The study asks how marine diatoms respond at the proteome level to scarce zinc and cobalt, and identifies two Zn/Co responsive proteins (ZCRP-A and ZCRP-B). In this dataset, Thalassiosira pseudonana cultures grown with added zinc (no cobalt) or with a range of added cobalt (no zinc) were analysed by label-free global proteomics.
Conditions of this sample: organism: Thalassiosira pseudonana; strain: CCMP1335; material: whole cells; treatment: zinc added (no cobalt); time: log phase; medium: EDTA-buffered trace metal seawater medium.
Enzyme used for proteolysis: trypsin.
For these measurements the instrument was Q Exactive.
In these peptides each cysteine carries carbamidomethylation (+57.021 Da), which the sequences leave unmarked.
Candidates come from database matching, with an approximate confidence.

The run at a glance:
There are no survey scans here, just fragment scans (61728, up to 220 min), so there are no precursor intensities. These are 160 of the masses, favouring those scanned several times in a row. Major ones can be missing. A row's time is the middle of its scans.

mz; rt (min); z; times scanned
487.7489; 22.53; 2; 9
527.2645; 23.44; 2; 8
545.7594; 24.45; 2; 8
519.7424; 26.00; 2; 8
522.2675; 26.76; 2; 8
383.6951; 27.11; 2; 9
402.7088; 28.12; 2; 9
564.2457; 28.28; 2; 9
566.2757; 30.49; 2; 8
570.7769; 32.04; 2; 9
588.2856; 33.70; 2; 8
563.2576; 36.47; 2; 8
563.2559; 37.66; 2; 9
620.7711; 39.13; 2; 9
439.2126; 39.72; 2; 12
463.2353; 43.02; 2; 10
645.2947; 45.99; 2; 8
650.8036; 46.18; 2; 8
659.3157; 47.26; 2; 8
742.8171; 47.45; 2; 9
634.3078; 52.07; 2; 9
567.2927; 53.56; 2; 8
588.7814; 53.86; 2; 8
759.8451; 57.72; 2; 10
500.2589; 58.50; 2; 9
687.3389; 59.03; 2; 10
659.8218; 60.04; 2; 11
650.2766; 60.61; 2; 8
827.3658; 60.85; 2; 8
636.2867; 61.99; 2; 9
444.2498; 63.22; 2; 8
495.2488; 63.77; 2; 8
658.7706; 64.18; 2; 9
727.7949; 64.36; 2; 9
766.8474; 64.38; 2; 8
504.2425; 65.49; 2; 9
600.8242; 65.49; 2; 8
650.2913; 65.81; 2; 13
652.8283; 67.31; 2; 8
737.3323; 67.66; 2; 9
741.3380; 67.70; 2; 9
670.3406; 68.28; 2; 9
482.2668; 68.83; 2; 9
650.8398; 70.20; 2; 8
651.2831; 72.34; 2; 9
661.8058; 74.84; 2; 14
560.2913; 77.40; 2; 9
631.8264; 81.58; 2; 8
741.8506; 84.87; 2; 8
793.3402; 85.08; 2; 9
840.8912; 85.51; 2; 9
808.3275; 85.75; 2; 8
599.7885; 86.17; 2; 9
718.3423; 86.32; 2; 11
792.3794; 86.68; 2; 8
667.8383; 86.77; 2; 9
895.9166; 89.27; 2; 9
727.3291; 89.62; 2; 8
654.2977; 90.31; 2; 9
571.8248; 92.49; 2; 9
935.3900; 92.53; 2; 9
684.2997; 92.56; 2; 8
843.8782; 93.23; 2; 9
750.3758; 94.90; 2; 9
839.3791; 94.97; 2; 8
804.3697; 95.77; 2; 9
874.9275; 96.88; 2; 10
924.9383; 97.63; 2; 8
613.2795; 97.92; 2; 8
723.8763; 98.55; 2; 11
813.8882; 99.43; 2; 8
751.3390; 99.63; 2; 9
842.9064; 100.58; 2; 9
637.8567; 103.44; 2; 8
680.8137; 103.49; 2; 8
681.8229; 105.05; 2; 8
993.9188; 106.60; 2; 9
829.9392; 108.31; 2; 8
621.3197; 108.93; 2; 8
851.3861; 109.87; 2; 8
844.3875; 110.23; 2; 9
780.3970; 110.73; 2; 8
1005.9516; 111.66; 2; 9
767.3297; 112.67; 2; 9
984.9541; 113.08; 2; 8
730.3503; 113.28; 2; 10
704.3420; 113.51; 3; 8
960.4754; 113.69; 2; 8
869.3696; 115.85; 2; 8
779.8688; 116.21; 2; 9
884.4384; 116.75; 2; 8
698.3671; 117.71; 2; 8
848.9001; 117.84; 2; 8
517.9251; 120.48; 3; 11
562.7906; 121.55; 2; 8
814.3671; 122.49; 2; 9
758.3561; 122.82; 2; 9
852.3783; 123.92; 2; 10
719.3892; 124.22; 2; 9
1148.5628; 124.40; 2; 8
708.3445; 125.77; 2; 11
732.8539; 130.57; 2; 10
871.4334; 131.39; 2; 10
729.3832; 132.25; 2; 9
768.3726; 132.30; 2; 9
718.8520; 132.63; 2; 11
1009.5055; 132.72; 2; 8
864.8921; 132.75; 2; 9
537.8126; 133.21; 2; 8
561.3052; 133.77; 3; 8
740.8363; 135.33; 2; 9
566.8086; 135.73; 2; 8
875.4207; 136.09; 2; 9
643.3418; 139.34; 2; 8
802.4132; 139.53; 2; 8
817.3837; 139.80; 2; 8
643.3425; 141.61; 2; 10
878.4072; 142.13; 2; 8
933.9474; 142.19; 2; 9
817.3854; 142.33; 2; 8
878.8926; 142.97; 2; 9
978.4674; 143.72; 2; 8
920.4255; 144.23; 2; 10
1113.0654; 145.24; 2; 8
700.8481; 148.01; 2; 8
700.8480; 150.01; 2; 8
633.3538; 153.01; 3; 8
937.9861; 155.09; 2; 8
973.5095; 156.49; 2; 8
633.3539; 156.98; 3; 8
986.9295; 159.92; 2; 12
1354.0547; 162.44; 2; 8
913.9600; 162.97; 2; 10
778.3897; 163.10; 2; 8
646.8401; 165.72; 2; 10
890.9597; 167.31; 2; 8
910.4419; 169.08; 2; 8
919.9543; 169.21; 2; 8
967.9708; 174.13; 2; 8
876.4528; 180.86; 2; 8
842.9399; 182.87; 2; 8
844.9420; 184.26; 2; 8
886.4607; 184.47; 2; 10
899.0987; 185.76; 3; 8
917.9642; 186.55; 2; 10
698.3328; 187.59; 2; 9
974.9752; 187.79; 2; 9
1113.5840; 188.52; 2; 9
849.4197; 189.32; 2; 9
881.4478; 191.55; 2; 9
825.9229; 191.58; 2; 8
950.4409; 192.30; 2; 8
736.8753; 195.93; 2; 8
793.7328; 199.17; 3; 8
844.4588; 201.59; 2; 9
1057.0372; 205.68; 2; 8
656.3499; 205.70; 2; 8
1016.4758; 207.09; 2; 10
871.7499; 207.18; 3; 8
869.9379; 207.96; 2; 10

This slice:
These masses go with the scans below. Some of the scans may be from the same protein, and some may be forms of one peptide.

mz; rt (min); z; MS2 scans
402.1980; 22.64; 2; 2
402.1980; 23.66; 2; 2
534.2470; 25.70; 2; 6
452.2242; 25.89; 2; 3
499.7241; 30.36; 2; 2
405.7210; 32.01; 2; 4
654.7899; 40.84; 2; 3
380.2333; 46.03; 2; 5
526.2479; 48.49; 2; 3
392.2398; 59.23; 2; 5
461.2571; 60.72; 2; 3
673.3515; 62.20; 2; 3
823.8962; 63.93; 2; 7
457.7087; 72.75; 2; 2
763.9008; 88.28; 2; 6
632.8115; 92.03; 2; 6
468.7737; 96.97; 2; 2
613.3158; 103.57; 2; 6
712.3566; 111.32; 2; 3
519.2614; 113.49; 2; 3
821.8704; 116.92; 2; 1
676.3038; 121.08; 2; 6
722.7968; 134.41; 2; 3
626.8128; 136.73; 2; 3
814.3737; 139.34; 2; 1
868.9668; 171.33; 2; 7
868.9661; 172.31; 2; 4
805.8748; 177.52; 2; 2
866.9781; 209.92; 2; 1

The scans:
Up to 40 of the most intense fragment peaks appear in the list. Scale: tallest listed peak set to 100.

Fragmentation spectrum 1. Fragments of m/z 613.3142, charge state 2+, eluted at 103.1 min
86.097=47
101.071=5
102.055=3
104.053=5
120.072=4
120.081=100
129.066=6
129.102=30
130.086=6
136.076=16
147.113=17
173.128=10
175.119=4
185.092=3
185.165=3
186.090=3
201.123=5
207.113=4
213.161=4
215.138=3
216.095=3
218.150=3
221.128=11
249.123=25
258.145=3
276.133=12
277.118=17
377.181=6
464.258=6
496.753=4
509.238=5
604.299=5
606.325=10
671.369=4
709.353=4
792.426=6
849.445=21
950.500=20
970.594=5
Suggested sequence: GAFTGSVAASMVK - high, 99%
From: Triosephosphate isomerase (TPI3, B8C8U5, Thalassiosira pseudonana)
Fragment ions: y1 = 147.11; y4 = 464.26; y6 = 606.33; y8 = 792.43; y9 = 849.45; y10 = 950.50; b2 = 129.07; b3 = 276.13; b4 = 377.18; y1-18 = 129.10; y1-17 = 130.09; a2 = 101.07; internal-FT-28 = 221.13; internal-FT = 249.12; internal-SVA = 258.15; imm(M) = 104.05; imm(F) = 120.08

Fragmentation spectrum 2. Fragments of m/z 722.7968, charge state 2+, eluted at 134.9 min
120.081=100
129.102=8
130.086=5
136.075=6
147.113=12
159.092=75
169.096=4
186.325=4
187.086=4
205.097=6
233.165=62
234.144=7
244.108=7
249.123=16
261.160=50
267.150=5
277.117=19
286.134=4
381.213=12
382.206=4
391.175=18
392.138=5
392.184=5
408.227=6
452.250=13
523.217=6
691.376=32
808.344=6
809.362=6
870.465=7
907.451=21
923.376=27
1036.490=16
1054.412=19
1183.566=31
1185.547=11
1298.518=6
Suggested sequence: FGWMDGDLCESK - high, 99%
From: Uncharacterized protein (THAPSDRAFT_24564, B8CAS8, Thalassiosira pseudonana)
Fragment ions: y1 = 147.11; y2 = 234.14; y4 = 523.22; y7 = 808.34; y8 = 923.38; y9 = 1054.41; b2 = 205.10; b3 = 391.18; y1-18 = 129.10; y1-17 = 130.09; b2-18 = 187.09; internal-GW = 244.11; imm(F) = 120.08; imm(W) = 159.09
Probable second peptide in the scan: LFFEDTPAAAAYK, charge 2, m/z 722.36; its peaks: b2 = 261.16; y3 = 381.21; b3 = 408.23; y4 = 452.25; y7 = 691.38; y9 = 907.45; y10 = 1036.49; y11 = 1183.57

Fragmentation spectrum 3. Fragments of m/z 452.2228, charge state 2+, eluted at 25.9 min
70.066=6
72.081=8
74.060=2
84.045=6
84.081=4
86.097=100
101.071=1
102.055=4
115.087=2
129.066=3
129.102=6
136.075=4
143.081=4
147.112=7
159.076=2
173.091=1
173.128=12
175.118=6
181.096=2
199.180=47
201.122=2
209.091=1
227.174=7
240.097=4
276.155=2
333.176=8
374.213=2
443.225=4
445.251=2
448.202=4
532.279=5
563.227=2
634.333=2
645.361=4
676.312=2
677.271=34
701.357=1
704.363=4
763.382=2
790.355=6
Suggested sequence: LINDDGEK - high, 99%
From: Uncharacterized protein (THAPSDRAFT_22483, B8C0M3, Thalassiosira pseudonana)
Fragment ions: y1 = 147.11; y2 = 276.16; y3 = 333.18; y4 = 448.20; y5 = 563.23; y6 = 677.27; y7 = 790.36; b2 = 227.17; y1-18 = 129.10; a2 = 199.18; imm(E-18) = 84.05; imm(K-17) = 84.08; imm(L/I) = 86.10; imm(E) = 102.06

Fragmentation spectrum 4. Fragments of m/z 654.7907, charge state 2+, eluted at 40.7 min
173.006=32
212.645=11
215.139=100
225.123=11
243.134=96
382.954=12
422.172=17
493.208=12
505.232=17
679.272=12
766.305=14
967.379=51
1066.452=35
Suggested sequence: ELVSNSADACDK - high, 99%
From: Heat shock protein (THAPSDRAFT_268500, B8BY36, Thalassiosira pseudonana)
Fragment ions: y3 = 422.17; y4 = 493.21; y6 = 679.27; y7 = 766.31; y9 = 967.38; y10 = 1066.45; b2 = 243.13; b2-18 = 225.12; a2 = 215.14

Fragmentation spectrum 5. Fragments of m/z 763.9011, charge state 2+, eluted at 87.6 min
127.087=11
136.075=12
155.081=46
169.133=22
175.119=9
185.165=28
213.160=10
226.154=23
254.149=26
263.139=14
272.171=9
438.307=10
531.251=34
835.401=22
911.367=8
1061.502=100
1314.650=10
Suggested sequence: LVGPVPENYGQTPR - fairly high, 90%
From: L domain-like protein (THAPS_263081, B5YMD2, Thalassiosira pseudonana)
Fragment ions: y1 = 175.12; y2 = 272.17; y7 = 835.40; y9 = 1061.50; y9^2+ = 531.25; y12 = 1314.65; b2 = 213.16; a2 = 185.17; internal-GP-28 = 127.09; internal-GP = 155.08; internal-VGP = 254.15; imm(Y) = 136.08

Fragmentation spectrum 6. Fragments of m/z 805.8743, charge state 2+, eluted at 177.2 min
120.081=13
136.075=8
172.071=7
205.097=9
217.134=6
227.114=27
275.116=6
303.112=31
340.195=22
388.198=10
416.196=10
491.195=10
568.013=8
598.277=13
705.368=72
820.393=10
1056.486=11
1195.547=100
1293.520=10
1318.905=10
Suggested sequence: GGGMLPFMDPNVYGR - fairly high, 90%
From: Uncharacterized protein (THAPSDRAFT_22483, B8C0M3, Thalassiosira pseudonana)
Fragment ions: y6 = 705.37; y7 = 820.39; y10 = 1195.55; y10^2+ = 598.28; b3 = 172.07; b4 = 303.11; b5 = 416.20; a4 = 275.12; a5 = 388.20; internal-PFMD = 491.20; imm(F) = 120.08; imm(Y) = 136.08

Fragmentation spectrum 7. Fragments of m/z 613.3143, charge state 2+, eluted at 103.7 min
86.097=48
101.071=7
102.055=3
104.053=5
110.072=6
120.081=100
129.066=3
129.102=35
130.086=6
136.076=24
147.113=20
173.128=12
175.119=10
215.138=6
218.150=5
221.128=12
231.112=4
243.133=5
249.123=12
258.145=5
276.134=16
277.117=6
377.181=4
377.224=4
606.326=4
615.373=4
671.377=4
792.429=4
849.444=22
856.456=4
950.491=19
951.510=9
The same precursor as scan 1. The peaks in common include scan 1's b2, b3, b4, y1, y6, y8, y9 and y10.
Suggested sequence: GAFTGSVAASMVK - high, 99%
From: Triosephosphate isomerase (TPI3, B8C8U5, Thalassiosira pseudonana)
Fragment ions: y1 = 147.11; y3 = 377.22; y6 = 606.33; y8 = 792.43; y9 = 849.44; y10 = 950.49; b2 = 129.07; b3 = 276.13; b4 = 377.18; y1-18 = 129.10; y1-17 = 130.09; a2 = 101.07; internal-FT-28 = 221.13; internal-FT-18 = 231.11; internal-FT = 249.12; internal-SVA = 258.15; imm(M) = 104.05; imm(F) = 120.08

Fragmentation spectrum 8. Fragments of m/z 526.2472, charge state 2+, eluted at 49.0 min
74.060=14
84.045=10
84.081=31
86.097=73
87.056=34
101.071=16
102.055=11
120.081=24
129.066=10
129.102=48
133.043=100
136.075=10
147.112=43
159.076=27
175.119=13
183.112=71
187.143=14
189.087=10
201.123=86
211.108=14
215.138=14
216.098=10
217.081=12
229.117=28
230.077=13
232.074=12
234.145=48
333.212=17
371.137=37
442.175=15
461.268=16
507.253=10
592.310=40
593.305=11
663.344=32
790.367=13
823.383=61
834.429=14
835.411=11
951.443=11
Suggested sequence: EVCAMQVSK - high, 99%
From: Triosephosphate isomerase (TPI3, B8C8U5, Thalassiosira pseudonana)
Fragment ions: y1 = 147.11; y2 = 234.15; y3 = 333.21; y4 = 461.27; y5 = 592.31; y6 = 663.34; y7 = 823.38; b2 = 229.12; y1-18 = 129.10; b2-18 = 211.11; b3-18 = 371.14; b4-18 = 442.18; a1 = 102.06; a2 = 201.12; internal-CA = 232.07; imm(E-18) = 84.05; imm(K-17) = 84.08; imm(Q) = 101.07; imm(C(cam)) = 133.04

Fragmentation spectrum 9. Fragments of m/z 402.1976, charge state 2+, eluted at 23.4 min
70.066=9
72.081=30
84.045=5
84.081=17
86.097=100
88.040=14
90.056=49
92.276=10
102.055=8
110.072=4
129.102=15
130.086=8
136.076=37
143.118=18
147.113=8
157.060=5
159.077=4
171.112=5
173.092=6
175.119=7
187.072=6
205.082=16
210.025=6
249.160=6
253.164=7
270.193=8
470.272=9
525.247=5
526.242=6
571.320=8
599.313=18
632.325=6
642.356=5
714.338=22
Suggested sequence: LRAEEDA - fairly high, 95%
From: RL32, ribosomal protein 32 60S large ribosomal subunit (RL32, B8C9W9, Thalassiosira pseudonana)
Fragment ions: y1 = 90.06; y2 = 205.08; b2 = 270.19; b4 = 470.27; b5 = 599.31; b6 = 714.34; y2-18 = 187.07; b2-17 = 253.16; a5 = 571.32; imm(E-18) = 84.05; imm(L/I) = 86.10; imm(D) = 88.04; imm(E) = 102.06

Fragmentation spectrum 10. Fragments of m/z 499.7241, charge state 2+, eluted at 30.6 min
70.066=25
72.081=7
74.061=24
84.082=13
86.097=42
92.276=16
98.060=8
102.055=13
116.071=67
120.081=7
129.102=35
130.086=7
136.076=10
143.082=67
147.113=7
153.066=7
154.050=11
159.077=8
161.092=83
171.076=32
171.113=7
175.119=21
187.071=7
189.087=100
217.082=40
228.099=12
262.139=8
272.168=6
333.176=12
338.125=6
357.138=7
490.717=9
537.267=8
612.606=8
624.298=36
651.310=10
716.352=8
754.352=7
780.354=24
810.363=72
Suggested sequence: STGESGFADK - high, 99%
From: Uncharacterized protein (THAPSDRAFT_24564, B8CAS8, Thalassiosira pseudonana)
Fragment ions: y1 = 147.11; y2 = 262.14; y3 = 333.18; y5 = 537.27; y6 = 624.30; y8 = 810.36; b2 = 189.09; y1-18 = 129.10; y1-17 = 130.09; b2-18 = 171.08; b3-18 = 228.10; b4-18 = 357.14; a2 = 161.09; p-18^2+ = 490.72; internal-TG = 159.08; internal-GE = 187.07; internal-ES = 217.08; imm(T) = 74.06; imm(K-17) = 84.08; imm(E) = 102.06; imm(F) = 120.08

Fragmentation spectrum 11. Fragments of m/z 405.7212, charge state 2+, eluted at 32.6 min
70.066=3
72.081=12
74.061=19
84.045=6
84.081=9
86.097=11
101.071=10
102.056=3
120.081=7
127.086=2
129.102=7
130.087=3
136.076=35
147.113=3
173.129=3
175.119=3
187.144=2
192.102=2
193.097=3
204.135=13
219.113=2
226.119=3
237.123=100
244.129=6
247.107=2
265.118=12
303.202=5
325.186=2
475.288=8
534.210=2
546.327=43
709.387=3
Suggested sequence: TYAATVGK - high, 99%
From: RL32, ribosomal protein 32 60S large ribosomal subunit (RL32, B8C9W9, Thalassiosira pseudonana)
Fragment ions: y1 = 147.11; y2 = 204.14; y3 = 303.20; y5 = 475.29; y6 = 546.33; y7 = 709.39; b2 = 265.12; y1-18 = 129.10; y1-17 = 130.09; b2-18 = 247.11; a1 = 74.06; a2 = 237.12; internal-AAT-18 = 226.12; internal-AAT = 244.13; imm(V) = 72.08; imm(K-17) = 84.08; imm(Y) = 136.08

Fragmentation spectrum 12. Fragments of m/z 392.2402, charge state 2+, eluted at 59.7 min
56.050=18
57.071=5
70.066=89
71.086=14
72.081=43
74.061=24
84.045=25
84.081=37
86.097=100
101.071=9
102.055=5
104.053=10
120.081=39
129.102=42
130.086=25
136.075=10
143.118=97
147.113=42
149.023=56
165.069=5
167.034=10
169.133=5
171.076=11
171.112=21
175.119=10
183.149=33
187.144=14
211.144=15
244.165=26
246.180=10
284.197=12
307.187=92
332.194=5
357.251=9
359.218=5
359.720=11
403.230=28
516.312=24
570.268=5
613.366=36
Suggested sequence: GLPLANAK - fairly high, 90%
From: Uncharacterized protein (THAPSDRAFT_22483, B8C0M3, Thalassiosira pseudonana)
Fragment ions: y1 = 147.11; y3 = 332.19; y4 = 403.23; y5 = 516.31; y6 = 613.37; y6^2+ = 307.19; b2 = 171.11; y1-18 = 129.10; y1-17 = 130.09; a2 = 143.12; internal-LP-28 = 183.15; internal-LP = 211.14; imm(P) = 70.07; imm(K-17) = 84.08; imm(L/I) = 86.10

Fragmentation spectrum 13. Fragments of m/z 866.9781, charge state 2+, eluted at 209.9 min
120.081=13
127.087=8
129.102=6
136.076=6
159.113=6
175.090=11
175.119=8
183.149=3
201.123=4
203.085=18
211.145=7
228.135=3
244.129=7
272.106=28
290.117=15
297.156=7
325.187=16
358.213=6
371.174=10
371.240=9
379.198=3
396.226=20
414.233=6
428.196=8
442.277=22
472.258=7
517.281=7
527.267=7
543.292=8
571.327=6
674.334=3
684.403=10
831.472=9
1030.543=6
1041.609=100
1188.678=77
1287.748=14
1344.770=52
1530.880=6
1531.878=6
Suggested sequence: AMSVGVFPLFLEAPVR - high, 99%
From: Uncharacterized protein (THAPSDRAFT_22483, B8C0M3, Thalassiosira pseudonana)
Fragment ions: y1 = 175.12; y3 = 371.24; y4 = 442.28; y6 = 684.40; y7 = 831.47; y9 = 1041.61; y10 = 1188.68; y11 = 1287.75; y12 = 1344.77; y14 = 1530.88; b2 = 203.09; b3 = 290.12; b3-18 = 272.11; b4-18 = 371.17; b5-18 = 428.20; b6-18 = 527.27; b7-18 = 674.33; a2 = 175.09; internal-PL-28 = 183.15; internal-PL = 211.15; internal-SVG = 244.13; internal-FPL = 358.21; imm(F) = 120.08; y14 M+1 = 1531.88

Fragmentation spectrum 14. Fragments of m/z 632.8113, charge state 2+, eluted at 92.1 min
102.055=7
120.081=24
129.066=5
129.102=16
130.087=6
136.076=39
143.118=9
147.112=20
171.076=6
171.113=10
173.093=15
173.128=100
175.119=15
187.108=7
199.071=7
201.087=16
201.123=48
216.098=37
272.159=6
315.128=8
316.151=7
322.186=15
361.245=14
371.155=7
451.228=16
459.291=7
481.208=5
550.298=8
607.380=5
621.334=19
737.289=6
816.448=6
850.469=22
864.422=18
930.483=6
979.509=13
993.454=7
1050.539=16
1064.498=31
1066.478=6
Suggested sequence: SLAENEAVEFR - high, 99%
From: Cold-shock DNA-binding domain-containing protein (THAPSDRAFT_262414, B8C1Y0, Thalassiosira pseudonana)
Fragment ions: y1 = 175.12; y2 = 322.19; y3 = 451.23; y4 = 550.30; y5 = 621.33; y7 = 864.42; y8 = 993.45; y9 = 1064.50; b2 = 201.12; b3 = 272.16; a2 = 173.13; internal-AV-28 = 143.12; internal-AV = 171.11; internal-AE-28 = 173.09; internal-AE = 201.09; internal-AEN = 315.13; imm(E) = 102.06; imm(F) = 120.08

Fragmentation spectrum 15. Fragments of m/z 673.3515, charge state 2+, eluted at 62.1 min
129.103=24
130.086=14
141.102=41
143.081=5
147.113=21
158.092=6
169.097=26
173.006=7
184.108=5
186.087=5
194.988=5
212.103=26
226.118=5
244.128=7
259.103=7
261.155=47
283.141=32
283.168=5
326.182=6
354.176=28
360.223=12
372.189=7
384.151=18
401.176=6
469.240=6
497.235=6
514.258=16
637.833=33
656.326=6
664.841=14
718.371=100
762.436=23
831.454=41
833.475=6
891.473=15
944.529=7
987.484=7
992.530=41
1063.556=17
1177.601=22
Suggested sequence: APNATETTSLVNK - high, 99%
From: Major facilitator superfamily (MFS) profile domain-containing protein (THAPSDRAFT_22565, B8C1V2, Thalassiosira pseudonana)
Fragment ions: y1 = 147.11; y2 = 261.16; y3 = 360.22; y7 = 762.44; y8 = 891.47; y9 = 992.53; y10 = 1063.56; y11 = 1177.60; y12^2+ = 637.83; b2 = 169.10; b3 = 283.14; b4 = 354.18; y1-18 = 129.10; y1-17 = 130.09; y2-17 = 244.13; a2 = 141.10; a4 = 326.18; p-17^2+ = 664.84; internal-NA-28 = 158.09; internal-PN-28 = 184.11; internal-NA = 186.09; internal-PN = 212.10
Probable second peptide in the scan: AASGNIIPSSTGAAK, charge 2, m/z 672.86; its peaks: b2 = 143.08; b5 = 401.18; b6 = 514.26; y8 = 718.37; y9 = 831.45

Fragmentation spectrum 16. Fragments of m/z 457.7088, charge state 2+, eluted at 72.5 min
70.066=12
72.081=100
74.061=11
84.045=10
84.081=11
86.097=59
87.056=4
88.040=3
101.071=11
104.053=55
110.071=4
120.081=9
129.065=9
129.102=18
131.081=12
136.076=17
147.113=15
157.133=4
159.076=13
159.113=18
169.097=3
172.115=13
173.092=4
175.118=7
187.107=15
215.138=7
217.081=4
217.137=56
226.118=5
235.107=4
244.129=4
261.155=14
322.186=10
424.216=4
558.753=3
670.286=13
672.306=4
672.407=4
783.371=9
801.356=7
Suggested sequence: MLDMYNK - fairly high, 85%; alternatively other - very low, 15%
From: Uncharacterized protein (THAPSDRAFT_22483, B8C0M3, Thalassiosira pseudonana)
Fragment ions: y1 = 147.11; y2 = 261.16; y3 = 424.22; y5 = 670.29; y6 = 783.37; y1-18 = 129.10; y2-17 = 244.13; a2 = 217.14; imm(K-17) = 84.08; imm(L/I) = 86.10; imm(N) = 87.06; imm(D) = 88.04; imm(M) = 104.05; imm(Y) = 136.08

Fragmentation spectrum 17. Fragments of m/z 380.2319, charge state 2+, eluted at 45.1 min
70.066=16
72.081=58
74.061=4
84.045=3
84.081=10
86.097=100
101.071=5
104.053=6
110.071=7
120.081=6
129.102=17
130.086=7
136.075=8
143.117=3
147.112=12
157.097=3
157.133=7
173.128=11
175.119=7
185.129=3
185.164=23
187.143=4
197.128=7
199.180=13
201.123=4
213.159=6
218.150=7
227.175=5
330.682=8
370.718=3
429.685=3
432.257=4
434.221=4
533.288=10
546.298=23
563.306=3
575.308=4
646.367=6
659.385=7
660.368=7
Suggested sequence: ILVTDAK - fairly high, 85%; alternatively other - very low, 15%
Fragment ions: y1 = 147.11; y2 = 218.15; y4 = 434.22; y5 = 533.29; y6 = 646.37; b2 = 227.18; y1-18 = 129.10; y1-17 = 130.09; y2-17 = 201.12; a2 = 199.18; internal-LV-28 = 185.16; internal-LV = 213.16; imm(V) = 72.08; imm(T) = 74.06; imm(K-17) = 84.08; imm(L/I) = 86.10

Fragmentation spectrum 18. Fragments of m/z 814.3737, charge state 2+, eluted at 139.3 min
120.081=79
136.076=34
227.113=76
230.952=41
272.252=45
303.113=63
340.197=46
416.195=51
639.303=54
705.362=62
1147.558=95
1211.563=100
Suggested sequence: GGGMLPFM[+15.9949]DPNVYGR with an M+1 precursor - low, 60%; alternatively other - low, 40%
From: Uncharacterized protein (THAPSDRAFT_22483, B8C0M3, Thalassiosira pseudonana), if the peptide is right
Fragment ions: y6 = 705.36; y10 = 1211.56; b4 = 303.11; b5 = 416.20; y10-64 = 1147.56; imm(F) = 120.08; imm(Y) = 136.08

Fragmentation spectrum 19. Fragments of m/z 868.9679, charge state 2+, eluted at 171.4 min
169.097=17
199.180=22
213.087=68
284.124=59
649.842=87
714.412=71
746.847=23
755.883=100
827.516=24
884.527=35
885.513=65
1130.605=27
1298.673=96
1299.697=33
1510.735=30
Suggested sequence: LIPDPADMGIITPEVR - fairly high, 90%
From: Major facilitator superfamily (MFS) profile domain-containing protein (THAPSDRAFT_22565, B8C1V2, Thalassiosira pseudonana)
Fragment ions: y6 = 714.41; y8 = 884.53; y10 = 1130.61; y12 = 1298.67; y12^2+ = 649.84; y14 = 1510.74; y14^2+ = 755.88; a2 = 199.18; internal-PA = 169.10; internal-PD = 213.09; internal-DPA = 284.12

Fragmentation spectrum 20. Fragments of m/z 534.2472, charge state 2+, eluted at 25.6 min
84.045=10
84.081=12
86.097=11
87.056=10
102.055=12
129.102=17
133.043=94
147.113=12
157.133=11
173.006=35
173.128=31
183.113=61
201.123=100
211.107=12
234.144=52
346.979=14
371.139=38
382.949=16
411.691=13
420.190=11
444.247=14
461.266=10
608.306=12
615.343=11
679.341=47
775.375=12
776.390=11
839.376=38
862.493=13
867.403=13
Relative to scan 8, the neutral mass is about 16.00 Da heavier. The peaks in common include scan 8's y1, y2 and y4. Moved by the same mass: scan 8's y5 to 608.31, y6 to 679.34, y7 to 839.38.
Suggested sequence: EVCAM[+15.9949]QVSK - high, 99%
From: Triosephosphate isomerase (TPI3, B8C8U5, Thalassiosira pseudonana)
Fragment ions: y1 = 147.11; y2 = 234.14; y4 = 461.27; y5 = 608.31; y6 = 679.34; y7 = 839.38; y7^2+ = 420.19; y1-18 = 129.10; y4-17 = 444.25; y6-64 = 615.34; y7-64 = 775.38; b2-18 = 211.11; b3-18 = 371.14; a1 = 102.06; a2 = 201.12; imm(E-18) = 84.05; imm(K-17) = 84.08; imm(C(cam)) = 133.04

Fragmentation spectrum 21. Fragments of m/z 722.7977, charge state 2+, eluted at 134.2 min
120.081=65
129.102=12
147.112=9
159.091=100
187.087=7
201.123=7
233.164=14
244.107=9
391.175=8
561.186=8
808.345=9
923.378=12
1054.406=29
The same precursor as scan 2. Recurring here: scan 2's b3, y1, y7, y8 and y9.
Suggested sequence: FGWMDGDLCESK - fairly high, 90%
From: Uncharacterized protein (THAPSDRAFT_24564, B8CAS8, Thalassiosira pseudonana)
Fragment ions: y1 = 147.11; y7 = 808.35; y8 = 923.38; y9 = 1054.41; b3 = 391.18; y1-18 = 129.10; b2-18 = 187.09; internal-GW = 244.11; imm(F) = 120.08; imm(W) = 159.09

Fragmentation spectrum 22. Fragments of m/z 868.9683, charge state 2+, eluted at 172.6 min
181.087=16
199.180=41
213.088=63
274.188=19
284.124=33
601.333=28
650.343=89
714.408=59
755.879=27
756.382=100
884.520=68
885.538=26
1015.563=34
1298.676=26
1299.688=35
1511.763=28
The same precursor as scan 19. Recurring here: that scan's y6, y8, y12 and y14^2+.
Suggested sequence: LIPDPADMGIITPEVR - fairly high, 90%
From: Major facilitator superfamily (MFS) profile domain-containing protein (THAPSDRAFT_22565, B8C1V2, Thalassiosira pseudonana)
Fragment ions: y2 = 274.19; y5 = 601.33; y6 = 714.41; y8 = 884.52; y9 = 1015.56; y12 = 1298.68; y14^2+ = 755.88; a2 = 199.18; internal-PD = 213.09; internal-DPA = 284.12; y12 M+1 = 1299.69

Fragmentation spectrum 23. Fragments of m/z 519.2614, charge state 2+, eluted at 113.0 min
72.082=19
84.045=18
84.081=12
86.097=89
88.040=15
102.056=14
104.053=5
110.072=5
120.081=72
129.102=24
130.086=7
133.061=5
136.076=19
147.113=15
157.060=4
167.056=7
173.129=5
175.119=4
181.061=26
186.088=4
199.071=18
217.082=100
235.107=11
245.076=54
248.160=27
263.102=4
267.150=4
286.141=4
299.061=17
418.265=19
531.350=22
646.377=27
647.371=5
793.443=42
Suggested sequence: DEFDLGITK - high, 99%
From: Triosephosphate isomerase (TPI3, B8C8U5, Thalassiosira pseudonana)
Fragment ions: y1 = 147.11; y2 = 248.16; y4 = 418.27; y5 = 531.35; y6 = 646.38; y7 = 793.44; b2 = 245.08; y1-18 = 129.10; y1-17 = 130.09; a1 = 88.04; a2 = 217.08; internal-FD-28 = 235.11; internal-FD = 263.10; internal-DLG = 286.14; imm(E-18) = 84.05; imm(K-17) = 84.08; imm(L/I) = 86.10; imm(E) = 102.06; imm(F) = 120.08

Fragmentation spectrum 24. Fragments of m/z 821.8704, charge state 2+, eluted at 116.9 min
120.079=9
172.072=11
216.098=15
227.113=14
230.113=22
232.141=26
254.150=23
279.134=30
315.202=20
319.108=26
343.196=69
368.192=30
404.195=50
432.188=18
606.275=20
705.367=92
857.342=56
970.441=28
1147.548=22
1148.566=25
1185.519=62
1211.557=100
Suggested sequence: GGGM[+15.9949]LPFM[+15.9949]DPNVYGR - fairly high, 90%
From: Uncharacterized protein (THAPSDRAFT_22483, B8C0M3, Thalassiosira pseudonana)
Fragment ions: y2 = 232.14; y6 = 705.37; y10 = 1211.56; y10^2+ = 606.28; b3 = 172.07; b4 = 319.11; b5 = 432.19; y10-64 = 1147.55; b5-64 = 368.19; a5 = 404.20; imm(F) = 120.08

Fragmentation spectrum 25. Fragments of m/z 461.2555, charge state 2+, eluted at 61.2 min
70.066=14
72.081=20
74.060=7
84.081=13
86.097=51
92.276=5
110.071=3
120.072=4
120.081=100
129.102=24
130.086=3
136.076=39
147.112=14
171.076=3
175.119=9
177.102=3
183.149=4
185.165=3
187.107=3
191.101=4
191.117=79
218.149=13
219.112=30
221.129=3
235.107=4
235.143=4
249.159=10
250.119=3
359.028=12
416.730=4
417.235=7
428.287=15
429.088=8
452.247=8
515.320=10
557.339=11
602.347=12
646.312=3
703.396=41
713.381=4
Suggested sequence: AFTSSPIAK - high, 99%
From: Uncharacterized protein (THAPSDRAFT_22483, B8C0M3, Thalassiosira pseudonana)
Fragment ions: y1 = 147.11; y2 = 218.15; y4 = 428.29; y5 = 515.32; y6 = 602.35; y7 = 703.40; b2 = 219.11; y1-18 = 129.10; y1-17 = 130.09; y5-18^2+ = 249.16; y8-18^2+ = 416.73; a2 = 191.12; p-18^2+ = 452.25; imm(P) = 70.07; imm(T) = 74.06; imm(K-17) = 84.08; imm(L/I) = 86.10; imm(F) = 120.08

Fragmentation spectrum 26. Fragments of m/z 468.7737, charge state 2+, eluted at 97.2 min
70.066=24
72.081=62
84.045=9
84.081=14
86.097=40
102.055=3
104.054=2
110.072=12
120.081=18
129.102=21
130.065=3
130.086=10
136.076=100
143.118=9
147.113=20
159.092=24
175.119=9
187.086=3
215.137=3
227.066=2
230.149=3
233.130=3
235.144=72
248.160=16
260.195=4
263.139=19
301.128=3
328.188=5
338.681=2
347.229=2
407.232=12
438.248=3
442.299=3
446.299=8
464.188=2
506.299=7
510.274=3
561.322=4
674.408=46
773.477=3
Suggested sequence: YVLDVVTK - high, 99%
From: Uncharacterized protein (THAPSDRAFT_22483, B8C0M3, Thalassiosira pseudonana)
Fragment ions: y1 = 147.11; y2 = 248.16; y3 = 347.23; y4 = 446.30; y5 = 561.32; y6 = 674.41; y7 = 773.48; b2 = 263.14; y1-18 = 129.10; y1-17 = 130.09; y2-18 = 230.15; y4-17^2+ = 215.14; a2 = 235.14; internal-VLD = 328.19; imm(V) = 72.08; imm(K-17) = 84.08; imm(L/I) = 86.10; imm(Y) = 136.08

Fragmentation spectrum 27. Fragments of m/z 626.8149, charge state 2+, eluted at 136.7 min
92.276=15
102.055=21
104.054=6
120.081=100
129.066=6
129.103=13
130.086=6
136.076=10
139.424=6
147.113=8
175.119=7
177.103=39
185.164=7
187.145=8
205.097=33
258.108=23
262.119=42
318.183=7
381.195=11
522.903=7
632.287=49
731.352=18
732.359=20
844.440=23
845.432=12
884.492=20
Suggested sequence: GFGFIVPDDGTK - high, 99%
From: Cold-shock DNA-binding domain-containing protein (THAPSDRAFT_262414, B8C1Y0, Thalassiosira pseudonana)
Fragment ions: y1 = 147.11; y6 = 632.29; y7 = 731.35; y8 = 844.44; b2 = 205.10; b3 = 262.12; y1-18 = 129.10; y1-17 = 130.09; a2 = 177.10; internal-GFI = 318.18; imm(F) = 120.08

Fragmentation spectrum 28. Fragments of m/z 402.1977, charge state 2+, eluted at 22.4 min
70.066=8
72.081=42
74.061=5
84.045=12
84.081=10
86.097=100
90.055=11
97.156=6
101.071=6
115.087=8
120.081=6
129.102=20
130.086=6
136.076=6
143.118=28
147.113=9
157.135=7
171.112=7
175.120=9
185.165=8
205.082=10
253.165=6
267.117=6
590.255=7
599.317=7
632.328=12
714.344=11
Same precursor as scan 9. The peaks in common include that scan's b5, b6, y1 and y2.
Suggested sequence: LRAEEDA - medium, 70%; alternatively other - very low, 30%
From: RL32, ribosomal protein 32 60S large ribosomal subunit (RL32, B8C9W9, Thalassiosira pseudonana), if the peptide is right
Fragment ions: y1 = 90.06; y2 = 205.08; b5 = 599.32; b6 = 714.34; b2-17 = 253.17; imm(E-18) = 84.05; imm(L/I) = 86.10

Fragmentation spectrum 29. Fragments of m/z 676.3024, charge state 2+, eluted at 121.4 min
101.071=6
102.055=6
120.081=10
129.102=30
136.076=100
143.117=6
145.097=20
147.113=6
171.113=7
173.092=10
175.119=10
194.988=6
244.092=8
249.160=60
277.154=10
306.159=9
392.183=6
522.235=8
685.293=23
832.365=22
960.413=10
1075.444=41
Suggested sequence: LYDQFYSEMR - high, 99%
From: Uncharacterized protein (THAPSDRAFT_22483, B8C0M3, Thalassiosira pseudonana)
Fragment ions: y1 = 175.12; y2 = 306.16; y4 = 522.24; y5 = 685.29; y6 = 832.37; y7 = 960.41; y8 = 1075.44; b2 = 277.15; b3 = 392.18; a2 = 249.16; internal-DQ = 244.09; imm(Q) = 101.07; imm(E) = 102.06; imm(F) = 120.08; imm(Y) = 136.08

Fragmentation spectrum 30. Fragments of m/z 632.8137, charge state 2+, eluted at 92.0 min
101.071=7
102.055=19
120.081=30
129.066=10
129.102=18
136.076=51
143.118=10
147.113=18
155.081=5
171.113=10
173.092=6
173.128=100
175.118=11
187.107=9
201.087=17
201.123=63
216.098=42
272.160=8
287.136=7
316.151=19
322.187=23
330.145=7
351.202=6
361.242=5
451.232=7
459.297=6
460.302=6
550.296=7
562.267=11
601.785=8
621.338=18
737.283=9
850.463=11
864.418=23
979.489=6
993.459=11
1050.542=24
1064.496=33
Same precursor as scan 14 and at about the same time. Shared peaks include scan 14's y1, y2, y3, y4, y5, y7, y8 and y9.
Suggested sequence: SLAENEAVEFR - high, 99%
From: Cold-shock DNA-binding domain-containing protein (THAPSDRAFT_262414, B8C1Y0, Thalassiosira pseudonana)
Fragment ions: y1 = 175.12; y2 = 322.19; y3 = 451.23; y4 = 550.30; y5 = 621.34; y7 = 864.42; y8 = 993.46; y9 = 1064.50; b2 = 201.12; b3 = 272.16; a2 = 173.13; internal-AV-28 = 143.12; internal-AV = 171.11; internal-AE-28 = 173.09; internal-AE = 201.09; imm(E) = 102.06; imm(F) = 120.08

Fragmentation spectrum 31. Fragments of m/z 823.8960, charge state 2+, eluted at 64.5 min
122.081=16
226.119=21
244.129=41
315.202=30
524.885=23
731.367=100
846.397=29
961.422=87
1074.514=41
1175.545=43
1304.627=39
Suggested sequence: VGSVETLDDPNSAQSK - fairly high, 90%
From: L domain-like protein (THAPS_263081, B5YMD2, Thalassiosira pseudonana)
Fragment ions: y7 = 731.37; y8 = 846.40; y9 = 961.42; y10 = 1074.51; y11 = 1175.55; b3 = 244.13; b3-18 = 226.12

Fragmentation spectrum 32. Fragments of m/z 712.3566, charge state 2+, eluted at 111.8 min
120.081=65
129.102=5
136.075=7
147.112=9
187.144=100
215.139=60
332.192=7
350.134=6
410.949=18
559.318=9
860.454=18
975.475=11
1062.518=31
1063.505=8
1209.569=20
Suggested sequence: TLFSDSDVNINAK - high, 99%
From: Triosephosphate isomerase (TPI3, B8C8U5, Thalassiosira pseudonana)
Fragment ions: y1 = 147.11; y3 = 332.19; y5 = 559.32; y8 = 860.45; y9 = 975.48; y10 = 1062.52; y11 = 1209.57; b2 = 215.14; y1-18 = 129.10; a2 = 187.14; internal-FSD = 350.13; imm(F) = 120.08

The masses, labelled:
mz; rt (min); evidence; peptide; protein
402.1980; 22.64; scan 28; LRAEEDA (uncertain); RL32, if the peptide is right
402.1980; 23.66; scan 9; LRAEEDA; RL32
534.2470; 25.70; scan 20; EVCAM[+15.9949]QVSK; TPI3
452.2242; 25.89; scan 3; LINDDGEK; Uncharacterized protein (B8C0M3)
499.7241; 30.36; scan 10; STGESGFADK; Uncharacterized protein (B8CAS8)
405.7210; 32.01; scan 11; TYAATVGK; RL32
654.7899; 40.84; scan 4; ELVSNSADACDK; Heat shock protein (B8BY36)
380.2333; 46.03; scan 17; ILVTDAK; -
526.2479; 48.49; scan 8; EVCAMQVSK; TPI3
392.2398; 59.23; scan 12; GLPLANAK; Uncharacterized protein (B8C0M3)
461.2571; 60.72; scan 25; AFTSSPIAK; Uncharacterized protein (B8C0M3)
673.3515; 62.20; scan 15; APNATETTSLVNK; Major facilitator superfamily (MFS) profile domain-containing protein (B8C1V2)
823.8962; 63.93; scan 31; VGSVETLDDPNSAQSK; L domain-like protein (B5YMD2)
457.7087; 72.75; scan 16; MLDMYNK; Uncharacterized protein (B8C0M3)
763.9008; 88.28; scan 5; LVGPVPENYGQTPR; L domain-like protein (B5YMD2)
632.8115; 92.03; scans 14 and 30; SLAENEAVEFR; Cold-shock DNA-binding domain-containing protein (B8C1Y0)
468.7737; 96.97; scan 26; YVLDVVTK; Uncharacterized protein (B8C0M3)
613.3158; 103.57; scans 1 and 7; GAFTGSVAASMVK; TPI3
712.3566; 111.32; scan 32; TLFSDSDVNINAK; TPI3
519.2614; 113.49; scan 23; DEFDLGITK; TPI3
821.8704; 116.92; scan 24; GGGM[+15.9949]LPFM[+15.9949]DPNVYGR; Uncharacterized protein (B8C0M3)
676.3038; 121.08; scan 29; LYDQFYSEMR; Uncharacterized protein (B8C0M3)
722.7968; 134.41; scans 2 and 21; FGWMDGDLCESK; Uncharacterized protein (B8CAS8)
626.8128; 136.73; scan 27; GFGFIVPDDGTK; Cold-shock DNA-binding domain-containing protein (B8C1Y0)
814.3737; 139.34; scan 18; GGGMLPFM[+15.9949]DPNVYGR with an M+1 precursor (uncertain); Uncharacterized protein (B8C0M3), if the peptide is right
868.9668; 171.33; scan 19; LIPDPADMGIITPEVR; Major facilitator superfamily (MFS) profile domain-containing protein (B8C1V2)
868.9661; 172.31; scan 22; LIPDPADMGIITPEVR; Major facilitator superfamily (MFS) profile domain-containing protein (B8C1V2)
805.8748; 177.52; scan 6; GGGMLPFMDPNVYGR; Uncharacterized protein (B8C0M3)
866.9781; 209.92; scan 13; AMSVGVFPLFLEAPVR; Uncharacterized protein (B8C0M3)

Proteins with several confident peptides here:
- Scans 1, 7, 8, 20, 23 and 32: 4 peptides of Triosephosphate isomerase (TPI3, B8C8U5, Thalassiosira pseudonana). These scans cover residues 14-26, 42-54 and 74-91 of its 195 residues.
- Scans 2, 10 and 21: 2 peptides of Uncharacterized protein (THAPSDRAFT_24564, B8CAS8, Thalassiosira pseudonana). These scans cover residues 157-166 and 290-301 of its 572 residues.
- Scans 3, 6, 12, 13, 16, 24, 25, 26 and 29: 8 peptides of Uncharacterized protein (THAPSDRAFT_22483, B8C0M3, Thalassiosira pseudonana). These scans cover residues 889-897, 952-959, 1093-1116, 1120-1134 and 1194-1218 of its 1373 residues. Scan 18 may belong here too.
- Scans 5 and 31: 2 peptides of L domain-like protein (THAPS_263081, B5YMD2, Thalassiosira pseudonana). These scans cover residues 49-64 and 438-451 of its 566 residues.
- Scans 9 and 11: 2 peptides of RL32, ribosomal protein 32 60S large ribosomal subunit (RL32, B8C9W9, Thalassiosira pseudonana). These scans cover residues 95-102 and 130-136 of its 136 residues. Scan 28 may belong here too.
- Scans 14, 27 and 30: 2 peptides of Cold-shock DNA-binding domain-containing protein (THAPSDRAFT_262414, B8C1Y0, Thalassiosira pseudonana). These scans cover residues 6-17 and 33-43 of its 72 residues.
- Scans 15, 19 and 22: 2 peptides of Major facilitator superfamily (MFS) profile domain-containing protein (THAPSDRAFT_22565, B8C1V2, Thalassiosira pseudonana). These scans cover residues 2-14 and 222-237 of its 478 residues.